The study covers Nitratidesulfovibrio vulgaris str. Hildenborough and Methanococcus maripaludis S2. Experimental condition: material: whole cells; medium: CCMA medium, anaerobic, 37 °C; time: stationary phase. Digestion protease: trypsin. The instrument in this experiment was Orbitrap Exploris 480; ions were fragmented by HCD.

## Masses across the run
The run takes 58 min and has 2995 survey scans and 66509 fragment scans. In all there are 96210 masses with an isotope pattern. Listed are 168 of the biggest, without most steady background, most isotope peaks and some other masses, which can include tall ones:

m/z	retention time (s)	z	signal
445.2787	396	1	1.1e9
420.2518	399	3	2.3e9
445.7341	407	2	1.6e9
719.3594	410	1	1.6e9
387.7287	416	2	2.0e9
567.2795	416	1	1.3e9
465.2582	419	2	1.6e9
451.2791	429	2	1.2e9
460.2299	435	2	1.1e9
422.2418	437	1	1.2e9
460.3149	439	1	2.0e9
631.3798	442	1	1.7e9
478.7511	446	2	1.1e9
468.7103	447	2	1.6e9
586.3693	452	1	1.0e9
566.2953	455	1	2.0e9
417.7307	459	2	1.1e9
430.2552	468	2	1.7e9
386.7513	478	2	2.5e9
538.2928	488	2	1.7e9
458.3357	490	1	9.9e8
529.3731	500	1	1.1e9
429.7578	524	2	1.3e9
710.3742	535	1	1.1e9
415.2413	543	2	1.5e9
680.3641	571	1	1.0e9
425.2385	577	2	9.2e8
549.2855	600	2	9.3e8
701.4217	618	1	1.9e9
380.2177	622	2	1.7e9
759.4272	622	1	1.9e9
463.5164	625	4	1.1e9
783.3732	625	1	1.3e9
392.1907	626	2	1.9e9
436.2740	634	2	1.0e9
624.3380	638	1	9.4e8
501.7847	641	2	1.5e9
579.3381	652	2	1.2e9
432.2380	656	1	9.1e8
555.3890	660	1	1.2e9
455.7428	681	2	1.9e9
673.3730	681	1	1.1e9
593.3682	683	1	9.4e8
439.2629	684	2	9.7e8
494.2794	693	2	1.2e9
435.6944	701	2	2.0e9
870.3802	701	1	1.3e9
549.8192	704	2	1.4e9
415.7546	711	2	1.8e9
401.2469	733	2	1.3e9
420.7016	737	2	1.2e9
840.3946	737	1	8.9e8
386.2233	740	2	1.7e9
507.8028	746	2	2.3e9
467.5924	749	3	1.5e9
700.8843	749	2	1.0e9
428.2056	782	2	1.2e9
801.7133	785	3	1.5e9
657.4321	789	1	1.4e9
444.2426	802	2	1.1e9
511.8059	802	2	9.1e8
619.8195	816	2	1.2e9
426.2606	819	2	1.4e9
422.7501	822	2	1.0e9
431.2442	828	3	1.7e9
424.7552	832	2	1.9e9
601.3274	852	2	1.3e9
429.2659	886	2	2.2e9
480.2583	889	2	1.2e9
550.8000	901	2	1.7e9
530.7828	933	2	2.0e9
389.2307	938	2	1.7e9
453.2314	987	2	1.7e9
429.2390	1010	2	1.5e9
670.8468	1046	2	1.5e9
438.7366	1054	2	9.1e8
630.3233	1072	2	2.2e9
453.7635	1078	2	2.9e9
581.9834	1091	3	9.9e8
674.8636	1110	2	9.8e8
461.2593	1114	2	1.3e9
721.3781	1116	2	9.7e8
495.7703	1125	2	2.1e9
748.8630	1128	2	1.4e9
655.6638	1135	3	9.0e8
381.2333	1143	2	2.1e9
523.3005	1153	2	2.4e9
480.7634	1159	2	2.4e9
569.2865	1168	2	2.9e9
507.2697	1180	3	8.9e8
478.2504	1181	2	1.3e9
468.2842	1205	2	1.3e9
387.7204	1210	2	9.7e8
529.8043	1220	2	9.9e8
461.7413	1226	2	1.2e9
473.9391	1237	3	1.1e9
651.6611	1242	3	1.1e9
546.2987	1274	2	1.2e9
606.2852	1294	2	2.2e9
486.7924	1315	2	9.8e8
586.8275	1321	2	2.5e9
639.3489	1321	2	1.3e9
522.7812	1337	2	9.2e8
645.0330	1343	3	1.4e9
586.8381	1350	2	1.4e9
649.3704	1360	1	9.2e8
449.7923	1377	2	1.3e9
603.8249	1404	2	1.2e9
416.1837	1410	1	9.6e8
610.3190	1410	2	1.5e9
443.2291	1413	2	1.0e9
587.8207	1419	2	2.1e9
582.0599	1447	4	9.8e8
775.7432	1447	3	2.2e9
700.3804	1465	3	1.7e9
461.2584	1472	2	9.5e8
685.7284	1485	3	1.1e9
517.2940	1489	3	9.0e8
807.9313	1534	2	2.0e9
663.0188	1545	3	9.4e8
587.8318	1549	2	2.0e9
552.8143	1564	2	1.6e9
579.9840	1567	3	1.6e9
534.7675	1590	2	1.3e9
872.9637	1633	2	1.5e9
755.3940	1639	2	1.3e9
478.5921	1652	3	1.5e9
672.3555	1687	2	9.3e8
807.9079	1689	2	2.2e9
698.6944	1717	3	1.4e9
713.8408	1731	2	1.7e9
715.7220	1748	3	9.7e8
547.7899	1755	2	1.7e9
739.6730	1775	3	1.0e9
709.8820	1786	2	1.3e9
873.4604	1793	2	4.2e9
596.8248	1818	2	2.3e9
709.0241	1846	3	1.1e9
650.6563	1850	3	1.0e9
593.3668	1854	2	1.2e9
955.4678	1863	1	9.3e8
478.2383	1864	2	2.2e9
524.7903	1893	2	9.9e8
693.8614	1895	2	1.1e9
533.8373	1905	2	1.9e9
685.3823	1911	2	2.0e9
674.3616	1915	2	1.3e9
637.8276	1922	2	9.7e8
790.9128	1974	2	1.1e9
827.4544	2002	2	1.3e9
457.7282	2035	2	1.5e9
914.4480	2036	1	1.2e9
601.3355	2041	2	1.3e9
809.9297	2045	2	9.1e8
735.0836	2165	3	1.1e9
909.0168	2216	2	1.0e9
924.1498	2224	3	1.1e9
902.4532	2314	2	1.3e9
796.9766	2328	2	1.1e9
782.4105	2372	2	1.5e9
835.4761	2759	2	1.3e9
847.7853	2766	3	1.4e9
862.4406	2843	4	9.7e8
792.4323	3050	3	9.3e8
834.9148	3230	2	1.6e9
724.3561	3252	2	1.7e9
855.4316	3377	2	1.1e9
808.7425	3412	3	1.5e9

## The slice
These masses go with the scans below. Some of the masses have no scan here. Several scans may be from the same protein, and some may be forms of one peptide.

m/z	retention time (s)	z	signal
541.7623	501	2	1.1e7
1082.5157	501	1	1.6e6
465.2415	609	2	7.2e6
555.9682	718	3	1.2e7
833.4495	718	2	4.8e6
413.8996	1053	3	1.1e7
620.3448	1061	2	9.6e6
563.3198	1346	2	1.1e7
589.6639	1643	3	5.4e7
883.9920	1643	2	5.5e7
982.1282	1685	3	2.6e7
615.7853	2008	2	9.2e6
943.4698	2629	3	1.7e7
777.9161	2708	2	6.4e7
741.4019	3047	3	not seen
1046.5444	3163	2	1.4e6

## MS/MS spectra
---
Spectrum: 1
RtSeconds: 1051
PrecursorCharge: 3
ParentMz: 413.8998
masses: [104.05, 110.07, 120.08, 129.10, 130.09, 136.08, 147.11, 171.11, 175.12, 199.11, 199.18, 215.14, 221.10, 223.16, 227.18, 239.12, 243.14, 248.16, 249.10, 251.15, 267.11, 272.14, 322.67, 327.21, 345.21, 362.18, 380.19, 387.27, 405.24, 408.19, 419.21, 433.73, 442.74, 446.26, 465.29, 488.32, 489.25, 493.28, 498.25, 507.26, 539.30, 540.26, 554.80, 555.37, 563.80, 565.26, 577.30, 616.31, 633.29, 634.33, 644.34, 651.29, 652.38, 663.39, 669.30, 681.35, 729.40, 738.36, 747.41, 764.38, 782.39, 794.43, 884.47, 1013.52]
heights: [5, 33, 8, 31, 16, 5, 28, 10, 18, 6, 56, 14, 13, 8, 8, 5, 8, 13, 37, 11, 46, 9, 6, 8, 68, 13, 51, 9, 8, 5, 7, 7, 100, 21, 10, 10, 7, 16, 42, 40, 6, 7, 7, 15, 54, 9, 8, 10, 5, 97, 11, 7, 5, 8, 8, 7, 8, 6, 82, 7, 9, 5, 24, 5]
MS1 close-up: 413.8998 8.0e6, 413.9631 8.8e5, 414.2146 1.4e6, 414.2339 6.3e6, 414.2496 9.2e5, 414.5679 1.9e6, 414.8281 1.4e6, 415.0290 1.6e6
Candidate: LIEHLGMTPTK
Certainty: 99%
Competing matches: nothing close
From: Protein RecA (recA, P62214, Nitratidesulfovibrio vulgaris)
Assignments:
m/z 104.05: Imm-M
m/z 110.07: Imm-H
m/z 129.10: y1-H2O
m/z 130.09: y1-NH3
m/z 147.11: y1
m/z 171.11: int(LG)
m/z 199.11: int(TP)
m/z 199.18: a2
m/z 215.14: int(IE-CO)
m/z 223.16: int(HL-CO)
m/z 227.18: b2
m/z 239.12: int(EH-CO)
m/z 243.14: int(IE)
m/z 248.16: y2
m/z 249.10: int(EH-H2O)
m/z 251.15: int(HL)
m/z 267.11: int(EH)
m/z 327.21: y3-H2O
m/z 345.21: y3
m/z 362.18: int(IEH-H2O)
m/z 380.19: int(IEH)
m/z 433.73: y8-H2O^2
m/z 442.74: y8^2
m/z 446.26: y4
m/z 465.29: a4
m/z 493.28: b4
m/z 498.25: y9-H2O^2
m/z 507.26: y9^2
m/z 554.80: y10-H2O^2
m/z 563.80: y10^2
m/z 577.30: y5
m/z 616.31: y6-H2O
m/z 634.33: y6
m/z 663.39: b6
m/z 729.40: y7-H2O
m/z 747.41: y7
m/z 794.43: b7
m/z 884.47: y8
m/z 1013.52: y9

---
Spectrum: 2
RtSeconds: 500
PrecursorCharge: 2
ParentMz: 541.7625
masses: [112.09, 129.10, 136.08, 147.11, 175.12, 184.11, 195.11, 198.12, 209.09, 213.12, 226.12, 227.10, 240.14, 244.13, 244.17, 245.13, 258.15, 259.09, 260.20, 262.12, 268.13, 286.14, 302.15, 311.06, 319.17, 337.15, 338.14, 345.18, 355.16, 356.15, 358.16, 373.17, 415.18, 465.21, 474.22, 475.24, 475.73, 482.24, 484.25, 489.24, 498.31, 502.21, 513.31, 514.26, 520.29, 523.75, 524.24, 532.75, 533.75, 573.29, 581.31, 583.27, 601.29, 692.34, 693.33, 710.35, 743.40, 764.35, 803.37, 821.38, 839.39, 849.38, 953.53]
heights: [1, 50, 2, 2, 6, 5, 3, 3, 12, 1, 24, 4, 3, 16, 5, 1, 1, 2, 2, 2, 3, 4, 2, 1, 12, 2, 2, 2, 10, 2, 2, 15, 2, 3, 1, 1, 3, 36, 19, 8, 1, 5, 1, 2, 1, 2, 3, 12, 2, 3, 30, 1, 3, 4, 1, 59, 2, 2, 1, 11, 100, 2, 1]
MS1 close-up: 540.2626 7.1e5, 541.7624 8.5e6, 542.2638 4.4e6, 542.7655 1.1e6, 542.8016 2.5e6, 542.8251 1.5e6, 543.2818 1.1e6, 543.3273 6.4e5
Candidate: DKEEVYGSR
Certainty: 99%
Competing matches: nothing close
From: Protein RecA (recA, P62214, Nitratidesulfovibrio vulgaris)
Assignments:
m/z 112.09: Imm-R-NH3
m/z 136.08: Imm-Y
m/z 175.12: y1
m/z 226.12: b2-H2O
m/z 227.10: b2-NH3
m/z 240.14: int(KE-H2O)
m/z 244.13: b2
m/z 258.15: int(KE)
m/z 259.09: int(EE)
m/z 302.15: y3-NH3
m/z 319.17: y3
m/z 345.18: a3
m/z 355.16: b3-H2O
m/z 358.16: int(EEV)
m/z 373.17: b3
m/z 465.21: y4-NH3
m/z 474.22: a4
m/z 475.24: y8-H2O^2
m/z 475.73: y8-NH3^2
m/z 482.24: y4
m/z 484.25: y8^2
m/z 502.21: b4
m/z 532.75: prec-H2O^2
m/z 573.29: a5
m/z 581.31: y5
m/z 583.27: b5-H2O
m/z 601.29: b5
m/z 692.34: y6-H2O
m/z 710.35: y6
m/z 764.35: b6
m/z 839.39: y7

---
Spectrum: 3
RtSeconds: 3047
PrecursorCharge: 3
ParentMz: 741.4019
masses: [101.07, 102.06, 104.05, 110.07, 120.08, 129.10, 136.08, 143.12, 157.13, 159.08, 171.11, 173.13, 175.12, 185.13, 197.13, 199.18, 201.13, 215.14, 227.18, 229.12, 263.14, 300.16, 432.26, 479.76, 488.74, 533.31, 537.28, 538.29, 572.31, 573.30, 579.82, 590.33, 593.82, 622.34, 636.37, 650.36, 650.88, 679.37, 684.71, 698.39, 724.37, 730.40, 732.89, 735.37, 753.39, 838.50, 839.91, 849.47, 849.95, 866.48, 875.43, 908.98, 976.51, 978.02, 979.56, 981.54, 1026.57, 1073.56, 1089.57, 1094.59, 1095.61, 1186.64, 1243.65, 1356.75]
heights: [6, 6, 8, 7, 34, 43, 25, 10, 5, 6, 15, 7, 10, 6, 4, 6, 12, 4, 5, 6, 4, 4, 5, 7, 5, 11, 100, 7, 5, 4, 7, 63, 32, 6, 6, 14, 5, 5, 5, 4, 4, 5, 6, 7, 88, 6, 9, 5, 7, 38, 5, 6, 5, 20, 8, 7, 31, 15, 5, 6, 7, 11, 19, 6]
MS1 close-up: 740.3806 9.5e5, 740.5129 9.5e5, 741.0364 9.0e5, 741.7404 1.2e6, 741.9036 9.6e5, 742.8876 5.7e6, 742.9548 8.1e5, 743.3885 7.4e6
Candidate: VAPPFREALFDILYGTGISR
Certainty: 90%
Competing matches: nothing close
From: Protein RecA (recA, P62214, Nitratidesulfovibrio vulgaris)
Assignments:
m/z 102.06: Imm-E
m/z 120.08: Imm-F
m/z 136.08: Imm-Y
m/z 143.12: a2
m/z 157.13: int(AL-CO)
m/z 159.08: int(GT)
m/z 171.11: b2
m/z 173.13: int(IS-CO)
m/z 175.12: y1
m/z 185.13: int(AL)
m/z 199.18: int(IL-CO)
m/z 201.13: int(IS)
m/z 227.18: int(IL)
m/z 229.12: int(DI)
m/z 432.26: y4
m/z 533.31: y5
m/z 572.31: y6-H2O
m/z 573.30: y6-NH3
m/z 590.33: y6
m/z 622.34: b11^2
m/z 684.71: y18^3
m/z 735.37: y7-H2O
m/z 753.39: y7
m/z 849.47: y8-NH3
m/z 866.48: y8
m/z 978.02: y17^2
m/z 979.56: y9
m/z 981.54: b9
m/z 1026.57: y18^2
m/z 1094.59: y10
m/z 1243.65: b11
m/z 1356.75: b12

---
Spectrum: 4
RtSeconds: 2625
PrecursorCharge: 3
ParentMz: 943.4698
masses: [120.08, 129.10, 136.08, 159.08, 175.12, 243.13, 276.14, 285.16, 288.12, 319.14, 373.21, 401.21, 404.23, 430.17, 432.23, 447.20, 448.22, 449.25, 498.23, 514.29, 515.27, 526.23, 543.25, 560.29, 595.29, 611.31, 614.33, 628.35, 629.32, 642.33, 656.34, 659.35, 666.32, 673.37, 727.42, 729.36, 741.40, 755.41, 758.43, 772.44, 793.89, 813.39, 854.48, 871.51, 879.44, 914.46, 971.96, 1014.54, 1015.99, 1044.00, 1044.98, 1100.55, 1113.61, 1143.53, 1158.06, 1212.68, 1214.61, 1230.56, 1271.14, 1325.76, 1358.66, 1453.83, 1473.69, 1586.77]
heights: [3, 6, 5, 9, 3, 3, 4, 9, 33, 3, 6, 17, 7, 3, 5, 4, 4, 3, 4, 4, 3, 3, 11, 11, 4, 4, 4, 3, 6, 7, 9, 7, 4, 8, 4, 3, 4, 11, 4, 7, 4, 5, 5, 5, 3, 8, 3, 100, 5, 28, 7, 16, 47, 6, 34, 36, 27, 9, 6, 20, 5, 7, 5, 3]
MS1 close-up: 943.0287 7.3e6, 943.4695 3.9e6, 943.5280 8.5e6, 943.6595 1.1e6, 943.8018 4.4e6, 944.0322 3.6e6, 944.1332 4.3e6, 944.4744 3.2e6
Candidate: TGEIIDLGSDAGIIDKSGSWFAFGSER
Certainty: 99%
Competing matches: nothing close
From: Protein RecA (recA, P62214, Nitratidesulfovibrio vulgaris)
Assignments:
m/z 120.08: Imm-F
m/z 159.08: b2
m/z 175.12: y1
m/z 276.14: int(AFG)
m/z 288.12: b3
m/z 373.21: a4
m/z 401.21: b4
m/z 448.22: y4
m/z 514.29: b5
m/z 595.29: y5
m/z 629.32: b6
m/z 666.32: y6
m/z 793.89: y14^2
m/z 813.39: y7
m/z 914.46: y17^2
m/z 971.96: y18^2
m/z 1044.00: y20^2
m/z 1100.55: y21^2
m/z 1143.53: y10
m/z 1158.06: y22^2
m/z 1214.61: y23^2
m/z 1230.56: y11
m/z 1271.14: y24^2
m/z 1358.66: y12
m/z 1473.69: y13
m/z 1586.77: y14
Looks chimeric with: IGNFQLVVPSTWTLGPR [z=2] - b3 285.16, b4 432.23, b5 560.29, b6 673.37, b7 772.44, b8 871.51, y9 1014.54, y10 1113.61, y11 1212.68, y12 1325.76, y13 1453.83

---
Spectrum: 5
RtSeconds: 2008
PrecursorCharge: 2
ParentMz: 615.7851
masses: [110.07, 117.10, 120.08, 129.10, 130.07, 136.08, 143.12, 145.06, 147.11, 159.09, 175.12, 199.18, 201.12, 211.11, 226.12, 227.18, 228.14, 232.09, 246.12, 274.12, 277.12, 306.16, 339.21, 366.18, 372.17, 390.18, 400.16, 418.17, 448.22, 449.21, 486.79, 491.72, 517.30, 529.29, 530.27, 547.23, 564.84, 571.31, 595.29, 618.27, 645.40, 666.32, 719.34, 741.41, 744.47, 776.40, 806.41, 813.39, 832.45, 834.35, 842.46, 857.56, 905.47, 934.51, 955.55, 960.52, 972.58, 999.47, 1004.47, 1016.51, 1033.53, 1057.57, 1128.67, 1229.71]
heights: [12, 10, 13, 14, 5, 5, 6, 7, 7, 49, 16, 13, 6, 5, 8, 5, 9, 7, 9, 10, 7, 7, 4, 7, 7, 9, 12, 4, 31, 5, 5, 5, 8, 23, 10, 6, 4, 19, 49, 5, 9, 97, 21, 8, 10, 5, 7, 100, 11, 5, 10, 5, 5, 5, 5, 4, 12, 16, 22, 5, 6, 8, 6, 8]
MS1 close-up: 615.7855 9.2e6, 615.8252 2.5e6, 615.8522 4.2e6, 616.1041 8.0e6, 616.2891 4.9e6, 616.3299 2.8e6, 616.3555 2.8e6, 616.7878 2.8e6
Relative to scan 4, this peptide measures about 1597.83 Da lighter. Shared peaks include scan 4's y1, y4, y5, y6 and y7.
Candidate: SGSWFAFGSER
Certainty: 99%
Competing matches: nothing close
From: Protein RecA (recA, P62214, Nitratidesulfovibrio vulgaris)
Assignments:
m/z 120.08: Imm-F
m/z 145.06: b2
m/z 159.09: Imm-W
m/z 175.12: y1
m/z 232.09: b3
m/z 246.12: int(SW-CO)
m/z 274.12: int(SW)
m/z 390.18: a4
m/z 400.16: b4-H2O
m/z 418.17: b4
m/z 448.22: y4
m/z 491.72: y8-NH3^2
m/z 547.23: b5-H2O
m/z 595.29: y5
m/z 618.27: b6-H2O
m/z 666.32: y6
m/z 813.39: y7
m/z 999.47: y8
Looks chimeric with: VQVEHPITEVVTGVDIVKEQIK [z=4] - y1 147.11, b2 228.14, y4 517.30, y5 645.40, y6 744.47, y8 972.58, b9 1033.53, y10 1128.67, y11 1229.71

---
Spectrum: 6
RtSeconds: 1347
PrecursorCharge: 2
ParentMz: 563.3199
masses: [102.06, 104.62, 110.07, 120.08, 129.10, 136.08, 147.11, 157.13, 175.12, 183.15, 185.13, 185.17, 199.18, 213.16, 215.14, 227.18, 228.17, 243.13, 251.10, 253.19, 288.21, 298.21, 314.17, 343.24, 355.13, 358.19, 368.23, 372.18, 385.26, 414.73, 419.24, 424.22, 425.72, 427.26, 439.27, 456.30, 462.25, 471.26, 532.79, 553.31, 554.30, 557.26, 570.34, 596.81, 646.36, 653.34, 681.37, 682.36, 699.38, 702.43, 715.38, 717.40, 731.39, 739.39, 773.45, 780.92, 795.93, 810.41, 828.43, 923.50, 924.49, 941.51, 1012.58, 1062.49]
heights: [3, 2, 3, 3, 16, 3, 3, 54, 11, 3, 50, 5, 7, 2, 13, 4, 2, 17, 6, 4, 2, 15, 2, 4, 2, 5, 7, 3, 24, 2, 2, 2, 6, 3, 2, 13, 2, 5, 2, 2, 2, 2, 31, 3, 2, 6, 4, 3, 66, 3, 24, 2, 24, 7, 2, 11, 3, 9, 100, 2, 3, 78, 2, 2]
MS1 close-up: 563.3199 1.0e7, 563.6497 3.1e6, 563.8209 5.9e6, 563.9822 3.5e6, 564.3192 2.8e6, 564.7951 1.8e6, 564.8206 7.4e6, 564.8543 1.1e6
Candidate: ALLEENAPLR
Certainty: 99%
Competing matches: nothing close
From: Protein RecA (recA, P62214, Nitratidesulfovibrio vulgaris)
Assignments:
m/z 102.06: Imm-E
m/z 157.13: a2
m/z 175.12: y1
m/z 185.13: b2
m/z 199.18: int(LL-CO)
m/z 215.14: int(LE-CO)
m/z 227.18: int(LL)
m/z 243.13: int(LE)
m/z 288.21: y2
m/z 298.21: b3
m/z 368.23: y3-NH3
m/z 372.18: int(LEE)
m/z 385.26: y3
m/z 427.26: b4
m/z 439.27: y4-NH3
m/z 456.30: y4
m/z 462.25: y8-H2O^2
m/z 471.26: y8^2
m/z 553.31: y5-NH3
m/z 570.34: y5
m/z 681.37: y6-H2O
m/z 682.36: y6-NH3
m/z 699.38: y6
m/z 810.41: y7-H2O
m/z 828.43: y7
m/z 923.50: y8-H2O
m/z 924.49: y8-NH3
m/z 941.51: y8

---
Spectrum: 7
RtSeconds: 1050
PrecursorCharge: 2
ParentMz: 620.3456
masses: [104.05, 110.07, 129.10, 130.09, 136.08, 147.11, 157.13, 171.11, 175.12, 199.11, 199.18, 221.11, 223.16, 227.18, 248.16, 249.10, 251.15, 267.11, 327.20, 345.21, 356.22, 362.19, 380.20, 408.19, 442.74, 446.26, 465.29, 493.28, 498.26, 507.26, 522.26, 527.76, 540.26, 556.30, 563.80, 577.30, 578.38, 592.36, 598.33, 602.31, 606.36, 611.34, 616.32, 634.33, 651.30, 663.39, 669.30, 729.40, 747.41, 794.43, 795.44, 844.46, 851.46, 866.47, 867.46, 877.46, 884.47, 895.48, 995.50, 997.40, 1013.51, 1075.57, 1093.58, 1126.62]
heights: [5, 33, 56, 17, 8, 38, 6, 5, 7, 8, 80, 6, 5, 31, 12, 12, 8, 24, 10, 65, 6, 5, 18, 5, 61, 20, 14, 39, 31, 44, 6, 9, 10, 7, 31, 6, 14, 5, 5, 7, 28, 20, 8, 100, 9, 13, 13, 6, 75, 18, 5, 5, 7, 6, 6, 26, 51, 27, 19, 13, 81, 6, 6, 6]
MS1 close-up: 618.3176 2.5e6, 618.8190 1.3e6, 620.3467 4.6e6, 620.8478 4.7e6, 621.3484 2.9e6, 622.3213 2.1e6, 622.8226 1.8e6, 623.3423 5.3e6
Same neutral mass as scan 1, at another charge and at about the same time. Shared peaks include scan 1's y5, y6, y7, y8, y8^2, y9, y9^2 and y10^2.
Candidate: LIEHLGMTPTK
Certainty: 99%
Competing matches: nothing close
From: Protein RecA (recA, P62214, Nitratidesulfovibrio vulgaris)
Assignments:
m/z 104.05: Imm-M
m/z 110.07: Imm-H
m/z 129.10: y1-H2O
m/z 130.09: y1-NH3
m/z 147.11: y1
m/z 171.11: int(LG)
m/z 199.11: int(TP)
m/z 199.18: a2
m/z 223.16: int(HL-CO)
m/z 227.18: b2
m/z 248.16: y2
m/z 249.10: int(EH-H2O)
m/z 251.15: int(HL)
m/z 267.11: int(EH)
m/z 327.20: y3-H2O
m/z 345.21: y3
m/z 356.22: b3
m/z 380.20: int(IEH)
m/z 442.74: y8^2
m/z 446.26: y4
m/z 465.29: a4
m/z 493.28: b4
m/z 498.26: y9-H2O^2
m/z 507.26: y9^2
m/z 563.80: y10^2
m/z 577.30: y5
m/z 606.36: b5
m/z 611.34: prec-H2O^2
m/z 616.32: y6-H2O
m/z 634.33: y6
m/z 663.39: b6
m/z 729.40: y7-H2O
m/z 747.41: y7
m/z 794.43: b7
m/z 866.47: y8-H2O
m/z 877.46: b8-H2O
m/z 884.47: y8
m/z 895.48: b8
m/z 995.50: y9-H2O
m/z 1013.51: y9
m/z 1075.57: b10-H2O
m/z 1093.58: b10

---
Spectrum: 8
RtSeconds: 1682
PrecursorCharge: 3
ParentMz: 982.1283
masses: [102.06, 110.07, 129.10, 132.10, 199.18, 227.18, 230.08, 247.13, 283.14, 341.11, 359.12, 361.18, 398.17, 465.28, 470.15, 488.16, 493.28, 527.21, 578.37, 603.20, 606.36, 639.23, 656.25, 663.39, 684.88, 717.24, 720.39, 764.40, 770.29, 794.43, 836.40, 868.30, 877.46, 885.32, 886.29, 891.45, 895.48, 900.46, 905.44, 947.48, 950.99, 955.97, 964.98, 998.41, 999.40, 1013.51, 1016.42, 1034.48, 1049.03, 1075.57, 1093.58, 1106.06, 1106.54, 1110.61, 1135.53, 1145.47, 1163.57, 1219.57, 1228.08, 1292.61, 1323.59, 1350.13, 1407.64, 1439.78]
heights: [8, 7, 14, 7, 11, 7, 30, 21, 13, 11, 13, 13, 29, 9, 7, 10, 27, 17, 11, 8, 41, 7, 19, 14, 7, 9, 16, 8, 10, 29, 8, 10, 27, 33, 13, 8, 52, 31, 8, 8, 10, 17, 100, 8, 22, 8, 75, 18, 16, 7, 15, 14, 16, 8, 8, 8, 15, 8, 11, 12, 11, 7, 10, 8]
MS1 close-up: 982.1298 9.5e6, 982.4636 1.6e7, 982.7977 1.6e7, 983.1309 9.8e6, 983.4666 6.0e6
Relative to scan 1, this peptide measures about 1704.69 Da heavier. The peaks in common include that scan's b2, b4, b6 and b7.
Candidate: LIEHLGMTPTKFASSGEEPANDEENDL
Certainty: 99%
Competing matches: nothing close
From: Protein RecA (recA, P62214, Nitratidesulfovibrio vulgaris)
Assignments:
m/z 102.06: Imm-E
m/z 110.07: Imm-H
m/z 132.10: y1
m/z 199.18: a2
m/z 227.18: b2
m/z 230.08: int(ND)
m/z 247.13: y2
m/z 283.14: int(PAN)
m/z 341.11: int(NDE-H2O)
m/z 359.12: int(NDE)
m/z 361.18: y3
m/z 398.17: int(PAND)
m/z 465.28: a4
m/z 488.16: int(NDEE)
m/z 493.28: b4
m/z 527.21: int(PANDE)
m/z 606.36: b5
m/z 656.25: int(PANDEE)
m/z 663.39: b6
m/z 684.88: b12^2
m/z 720.39: b13^2
m/z 794.43: b7
m/z 877.46: b8-H2O
m/z 891.45: b17-H2O^2
m/z 895.48: b8
m/z 900.46: b17^2
m/z 955.97: b18-H2O^2
m/z 964.98: b18^2
m/z 998.41: y9-H2O
m/z 999.40: y9-NH3
m/z 1013.51: b19^2
m/z 1016.42: y9
m/z 1049.03: b20^2
m/z 1075.57: b10-H2O
m/z 1093.58: b10
m/z 1106.06: b21^2
m/z 1145.47: y10
m/z 1163.57: b22^2
m/z 1219.57: b23-NH3^2
m/z 1228.08: b23^2
m/z 1292.61: b24^2
m/z 1407.64: y26-NH3^2
m/z 1439.78: b13

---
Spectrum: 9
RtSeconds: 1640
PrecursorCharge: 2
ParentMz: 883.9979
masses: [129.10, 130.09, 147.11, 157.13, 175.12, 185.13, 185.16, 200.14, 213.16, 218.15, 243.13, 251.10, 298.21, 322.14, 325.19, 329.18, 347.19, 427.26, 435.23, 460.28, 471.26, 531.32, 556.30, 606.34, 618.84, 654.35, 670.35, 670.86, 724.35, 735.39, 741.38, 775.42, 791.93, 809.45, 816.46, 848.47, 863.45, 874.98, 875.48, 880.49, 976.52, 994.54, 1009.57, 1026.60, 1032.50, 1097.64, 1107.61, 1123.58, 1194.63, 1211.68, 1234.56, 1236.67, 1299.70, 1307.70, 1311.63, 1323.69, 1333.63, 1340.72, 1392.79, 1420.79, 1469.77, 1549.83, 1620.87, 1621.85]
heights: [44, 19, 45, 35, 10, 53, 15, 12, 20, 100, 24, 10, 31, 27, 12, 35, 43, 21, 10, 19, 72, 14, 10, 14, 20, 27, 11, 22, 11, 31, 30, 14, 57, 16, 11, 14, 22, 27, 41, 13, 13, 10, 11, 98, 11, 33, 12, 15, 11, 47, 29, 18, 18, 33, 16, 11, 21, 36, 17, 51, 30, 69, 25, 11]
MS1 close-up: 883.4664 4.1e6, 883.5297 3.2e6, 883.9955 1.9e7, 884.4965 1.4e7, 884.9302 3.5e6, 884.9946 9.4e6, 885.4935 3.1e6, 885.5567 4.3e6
Relative to scan 6, the neutral mass is about 641.36 Da heavier. Recurring here: scan 6's b2, b3 and b4. Shifted by that mass: scan 6's y1 to 816.46 (y7 here), y3 to 1026.60 (y9 here), y4 to 1097.64 (y10 here), y5 to 1211.68 (y11 here), y6 to 1340.72 (y12 here).
Candidate: ALLEENAPLREAIEAK
Certainty: 90%
Competing matches: nothing close
From: Protein RecA (recA, P62214, Nitratidesulfovibrio vulgaris)
Assignments:
m/z 129.10: y1-H2O
m/z 130.09: y1-NH3
m/z 147.11: y1
m/z 157.13: a2
m/z 185.13: b2
m/z 200.14: y2-H2O
m/z 218.15: y2
m/z 243.13: int(LE)
m/z 298.21: b3
m/z 329.18: y3-H2O
m/z 347.19: y3
m/z 427.26: b4
m/z 460.28: y4
m/z 531.32: y5
m/z 556.30: b5
m/z 606.34: y11^2
m/z 618.84: b11^2
m/z 654.35: b12^2
m/z 670.35: b6
m/z 670.86: y12^2
m/z 724.35: b7-NH3
m/z 735.39: y13^2
m/z 741.38: b7
m/z 775.42: b14^2
m/z 791.93: y14^2
m/z 816.46: y7
m/z 848.47: y15^2
m/z 874.98: prec-H2O^2
m/z 875.48: prec-NH3^2
m/z 1009.57: y9-NH3
m/z 1026.60: y9
m/z 1097.64: y10
m/z 1107.61: b10
m/z 1211.68: y11
m/z 1236.67: b11
m/z 1307.70: b12
m/z 1323.69: y12-NH3
m/z 1340.72: y12
m/z 1392.79: a13
m/z 1420.79: b13
m/z 1469.77: y13
m/z 1549.83: b14
m/z 1620.87: b15

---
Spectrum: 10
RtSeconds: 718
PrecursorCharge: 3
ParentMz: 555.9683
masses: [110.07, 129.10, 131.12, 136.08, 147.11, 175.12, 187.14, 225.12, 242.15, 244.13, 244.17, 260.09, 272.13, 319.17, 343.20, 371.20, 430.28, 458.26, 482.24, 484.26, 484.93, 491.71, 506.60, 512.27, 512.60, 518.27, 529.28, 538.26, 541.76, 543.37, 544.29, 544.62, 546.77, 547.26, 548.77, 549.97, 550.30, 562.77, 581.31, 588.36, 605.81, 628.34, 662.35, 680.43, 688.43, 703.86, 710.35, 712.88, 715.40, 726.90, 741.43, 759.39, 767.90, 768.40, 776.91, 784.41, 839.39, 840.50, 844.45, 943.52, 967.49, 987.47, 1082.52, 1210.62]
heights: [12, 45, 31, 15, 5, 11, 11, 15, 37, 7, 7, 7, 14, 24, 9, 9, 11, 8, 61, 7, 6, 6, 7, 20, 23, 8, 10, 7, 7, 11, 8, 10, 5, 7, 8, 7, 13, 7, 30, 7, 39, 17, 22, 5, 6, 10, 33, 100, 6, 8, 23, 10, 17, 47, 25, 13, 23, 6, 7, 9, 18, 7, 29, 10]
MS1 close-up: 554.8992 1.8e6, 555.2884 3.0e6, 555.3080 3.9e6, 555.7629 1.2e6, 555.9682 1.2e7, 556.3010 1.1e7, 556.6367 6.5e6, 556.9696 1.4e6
Relative to scan 2, this peptide measures about 583.37 Da heavier. Shared peaks include scan 2's y1, y3, y4, y5, y6 and y7.
Candidate: IQTLKDKEEVYGSR
Certainty: 99%
Competing matches: nothing close
From: Protein RecA (recA, P62214, Nitratidesulfovibrio vulgaris)
Assignments:
m/z 136.08: Imm-Y
m/z 175.12: y1
m/z 225.12: b2-NH3
m/z 242.15: b2
m/z 244.13: int(KD)
m/z 319.17: y3
m/z 343.20: b3
m/z 458.26: int(TLKD)
m/z 482.24: y4
m/z 518.27: y13^3
m/z 541.76: y9^2
m/z 549.97: prec-H2O^3
m/z 550.30: prec-H2O^3 iso1
m/z 581.31: y5
m/z 605.81: y10^2
m/z 662.35: y11^2
m/z 703.86: y12-H2O^2
m/z 710.35: y6
m/z 712.88: y12^2
m/z 767.90: y13-H2O^2
m/z 768.40: y13-NH3^2
m/z 776.91: y13^2
m/z 839.39: y7
m/z 967.49: y8
m/z 1082.52: y9
m/z 1210.62: y10

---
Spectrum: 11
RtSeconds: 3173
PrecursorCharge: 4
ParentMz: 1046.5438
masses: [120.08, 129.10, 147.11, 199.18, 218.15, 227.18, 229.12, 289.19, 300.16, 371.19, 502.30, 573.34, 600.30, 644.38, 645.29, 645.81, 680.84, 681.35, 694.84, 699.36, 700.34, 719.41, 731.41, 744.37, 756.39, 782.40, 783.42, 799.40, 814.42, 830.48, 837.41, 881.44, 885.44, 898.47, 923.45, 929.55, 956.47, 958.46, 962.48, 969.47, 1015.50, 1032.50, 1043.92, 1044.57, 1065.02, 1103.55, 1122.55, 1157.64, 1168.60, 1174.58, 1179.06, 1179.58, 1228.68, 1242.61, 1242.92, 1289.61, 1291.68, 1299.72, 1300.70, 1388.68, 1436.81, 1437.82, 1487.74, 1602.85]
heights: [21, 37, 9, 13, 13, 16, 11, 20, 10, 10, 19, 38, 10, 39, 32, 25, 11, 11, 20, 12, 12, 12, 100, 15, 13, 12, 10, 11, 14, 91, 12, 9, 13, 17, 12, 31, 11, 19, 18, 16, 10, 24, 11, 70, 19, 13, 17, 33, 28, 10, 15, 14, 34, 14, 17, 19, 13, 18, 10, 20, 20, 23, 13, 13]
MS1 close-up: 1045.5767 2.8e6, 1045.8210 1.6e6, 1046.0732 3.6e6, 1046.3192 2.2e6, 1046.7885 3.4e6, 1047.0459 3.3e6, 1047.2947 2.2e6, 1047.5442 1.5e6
Candidate: none found

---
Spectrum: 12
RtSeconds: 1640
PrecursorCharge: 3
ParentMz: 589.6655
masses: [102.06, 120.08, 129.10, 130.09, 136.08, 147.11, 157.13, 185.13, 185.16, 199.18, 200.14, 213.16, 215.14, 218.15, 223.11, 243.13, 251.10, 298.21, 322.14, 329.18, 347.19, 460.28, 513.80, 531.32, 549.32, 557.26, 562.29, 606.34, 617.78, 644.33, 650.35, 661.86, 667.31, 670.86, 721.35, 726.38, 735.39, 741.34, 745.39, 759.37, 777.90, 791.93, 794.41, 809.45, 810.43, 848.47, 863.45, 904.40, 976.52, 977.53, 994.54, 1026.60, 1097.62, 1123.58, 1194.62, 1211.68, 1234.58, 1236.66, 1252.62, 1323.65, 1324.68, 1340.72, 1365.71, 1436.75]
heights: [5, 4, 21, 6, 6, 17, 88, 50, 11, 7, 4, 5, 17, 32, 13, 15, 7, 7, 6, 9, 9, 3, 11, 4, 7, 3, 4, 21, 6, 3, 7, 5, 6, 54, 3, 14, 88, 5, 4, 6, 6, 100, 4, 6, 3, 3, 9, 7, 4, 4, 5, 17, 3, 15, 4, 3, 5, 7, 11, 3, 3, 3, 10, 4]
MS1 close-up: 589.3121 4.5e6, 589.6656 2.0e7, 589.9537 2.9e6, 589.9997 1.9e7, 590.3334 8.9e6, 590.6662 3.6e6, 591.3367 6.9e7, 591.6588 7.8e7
Same neutral mass as scan 9, in a different charge state and at about the same time. Shared peaks include scan 9's y9, y11, y11^2, y12, y12^2, y13^2, y14^2 and y15^2.
Candidate: ALLEENAPLREAIEAK
Certainty: 99%
Competing matches: nothing close
From: Protein RecA (recA, P62214, Nitratidesulfovibrio vulgaris)
Assignments:
m/z 102.06: Imm-E
m/z 129.10: y1-H2O
m/z 130.09: y1-NH3
m/z 147.11: y1
m/z 157.13: a2
m/z 185.13: b2
m/z 200.14: y2-H2O
m/z 215.14: int(LE-CO)
m/z 218.15: y2
m/z 243.13: int(LE)
m/z 298.21: b3
m/z 329.18: y3-H2O
m/z 347.19: y3
m/z 460.28: y4
m/z 513.80: y9^2
m/z 531.32: y5
m/z 549.32: y10^2
m/z 606.34: y11^2
m/z 661.86: y12-H2O^2
m/z 670.86: y12^2
m/z 726.38: y13-H2O^2
m/z 735.39: y13^2
m/z 791.93: y14^2
m/z 848.47: y15^2
m/z 1026.60: y9
m/z 1211.68: y11
m/z 1236.66: b11
m/z 1340.72: y12

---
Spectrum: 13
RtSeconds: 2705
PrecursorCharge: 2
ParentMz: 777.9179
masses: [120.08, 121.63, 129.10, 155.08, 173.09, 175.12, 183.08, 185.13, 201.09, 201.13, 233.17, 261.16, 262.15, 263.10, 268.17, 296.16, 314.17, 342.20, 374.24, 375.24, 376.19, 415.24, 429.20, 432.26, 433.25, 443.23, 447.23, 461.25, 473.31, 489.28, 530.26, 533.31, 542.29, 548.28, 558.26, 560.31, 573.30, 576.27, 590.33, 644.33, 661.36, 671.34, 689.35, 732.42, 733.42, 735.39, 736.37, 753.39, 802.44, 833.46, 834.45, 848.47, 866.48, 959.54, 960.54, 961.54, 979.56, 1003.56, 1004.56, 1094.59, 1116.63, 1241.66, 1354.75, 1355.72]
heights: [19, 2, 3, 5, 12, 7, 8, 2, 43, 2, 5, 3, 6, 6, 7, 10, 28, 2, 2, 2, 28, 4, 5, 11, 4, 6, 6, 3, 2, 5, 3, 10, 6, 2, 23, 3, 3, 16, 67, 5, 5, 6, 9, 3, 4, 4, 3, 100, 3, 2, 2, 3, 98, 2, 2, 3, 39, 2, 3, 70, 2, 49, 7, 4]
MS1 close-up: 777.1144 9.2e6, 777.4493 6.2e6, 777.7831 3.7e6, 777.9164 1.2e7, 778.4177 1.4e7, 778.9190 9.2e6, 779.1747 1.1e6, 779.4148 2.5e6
Compared with scan 3, the neutral mass is about 667.36 Da lighter. The peaks in common include that scan's y1, y4, y5, y6, y7, y8, y9 and y10. Shifted by that mass: scan 3's b9 to 314.17 (b3 here).
Candidate: EALFDILYGTGISR
Certainty: 99%
Competing matches: nothing close
From: Protein RecA (recA, P62214, Nitratidesulfovibrio vulgaris)
Assignments:
m/z 120.08: Imm-F
m/z 173.09: a2
m/z 175.12: y1
m/z 183.08: b2-H2O
m/z 185.13: int(AL)
m/z 201.09: b2
m/z 201.13: int(IS)
m/z 233.17: int(LF-CO)
m/z 261.16: int(LF)
m/z 262.15: y2
m/z 263.10: int(FD)
m/z 296.16: b3-H2O
m/z 314.17: b3
m/z 342.20: int(DIL)
m/z 375.24: y3
m/z 376.19: int(LFD)
m/z 415.24: y4-NH3
m/z 432.26: y4
m/z 443.23: b4-H2O
m/z 447.23: int(ALFD)
m/z 489.28: int(LFDI)
m/z 533.31: y5
m/z 548.28: a5
m/z 558.26: b5-H2O
m/z 573.30: y6-NH3
m/z 576.27: b5
m/z 590.33: y6
m/z 661.36: a6
m/z 671.34: b6-H2O
m/z 689.35: b6
m/z 735.39: y7-H2O
m/z 736.37: y7-NH3
m/z 753.39: y7
m/z 802.44: b7
m/z 848.47: y8-H2O
m/z 866.48: y8
m/z 961.54: y9-H2O
m/z 979.56: y9
m/z 1094.59: y10
m/z 1241.66: y11
m/z 1354.75: y12
Looks chimeric with: ATAGPPLGPAIGPLGVNIMQVVQK [z=3] - y3 374.24, y4 473.31, y8 959.54, b12 1003.56

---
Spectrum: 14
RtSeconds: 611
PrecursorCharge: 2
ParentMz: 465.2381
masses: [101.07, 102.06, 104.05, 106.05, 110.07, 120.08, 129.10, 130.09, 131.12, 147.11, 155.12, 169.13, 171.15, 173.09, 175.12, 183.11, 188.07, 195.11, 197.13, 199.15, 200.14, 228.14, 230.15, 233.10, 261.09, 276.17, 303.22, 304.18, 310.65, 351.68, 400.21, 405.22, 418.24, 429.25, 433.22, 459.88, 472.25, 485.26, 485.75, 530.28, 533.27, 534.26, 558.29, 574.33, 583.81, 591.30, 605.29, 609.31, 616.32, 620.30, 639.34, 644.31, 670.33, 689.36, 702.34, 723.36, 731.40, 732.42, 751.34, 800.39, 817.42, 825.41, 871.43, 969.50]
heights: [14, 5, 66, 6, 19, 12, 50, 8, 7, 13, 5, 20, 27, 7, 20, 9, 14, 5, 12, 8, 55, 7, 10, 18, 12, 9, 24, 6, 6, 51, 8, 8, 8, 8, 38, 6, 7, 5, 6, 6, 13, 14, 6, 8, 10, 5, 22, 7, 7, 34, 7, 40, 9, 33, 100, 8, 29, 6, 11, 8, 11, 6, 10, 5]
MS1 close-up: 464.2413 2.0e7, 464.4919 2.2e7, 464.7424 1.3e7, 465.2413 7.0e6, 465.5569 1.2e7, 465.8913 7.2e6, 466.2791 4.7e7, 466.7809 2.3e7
Candidate: NLPAEETR
Certainty: 90%
Competing matches: nothing close
From: Formate dehydrogenase, beta subunit, putative (DVU_0588, Q72EJ0, Nitratidesulfovibrio vulgaris)
Assignments:
m/z 102.06: Imm-E
m/z 175.12: y1
m/z 200.14: a2
m/z 228.14: b2
m/z 276.17: y2
m/z 351.68: y6^2
m/z 405.22: y3
m/z 534.26: y4
m/z 605.29: y5
m/z 702.34: y6
Looks chimeric with: RFEPNMSDDKR [z=3] - y2 303.22, b2 304.18, y3 418.24, b3 433.22, b4 530.28, y4 533.27, y5 620.30, y6 751.34

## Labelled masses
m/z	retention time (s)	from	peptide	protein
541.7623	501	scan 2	DKEEVYGSR	recA
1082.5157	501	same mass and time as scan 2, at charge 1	DKEEVYGSR	recA
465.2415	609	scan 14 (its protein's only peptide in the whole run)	NLPAEETR	Formate dehydrogenase, beta subunit, putative (Q72EJ0) (rests on one peptide)
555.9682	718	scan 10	IQTLKDKEEVYGSR	recA
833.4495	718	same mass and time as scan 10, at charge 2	IQTLKDKEEVYGSR	recA
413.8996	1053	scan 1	LIEHLGMTPTK	recA
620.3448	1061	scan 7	LIEHLGMTPTK	recA
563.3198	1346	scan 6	ALLEENAPLR	recA
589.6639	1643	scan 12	ALLEENAPLREAIEAK	recA
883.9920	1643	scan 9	ALLEENAPLREAIEAK	recA
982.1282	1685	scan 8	LIEHLGMTPTKFASSGEEPANDEENDL	recA
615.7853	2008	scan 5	SGSWFAFGSER	recA
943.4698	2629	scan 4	TGEIIDLGSDAGIIDKSGSWFAFGSER	recA
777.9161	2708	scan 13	EALFDILYGTGISR	recA
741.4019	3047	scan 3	VAPPFREALFDILYGTGISR	recA
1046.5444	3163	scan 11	not assigned	-

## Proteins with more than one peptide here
- Scans 1, 2, 3, 4, 5, 6, 7, 8, 9, 10, 12 and 13: 10 peptides of Protein RecA (recA, P62214, Nitratidesulfovibrio vulgaris). These scans cover residues 236-249, 259-305 and 315-357 of its 357 residues.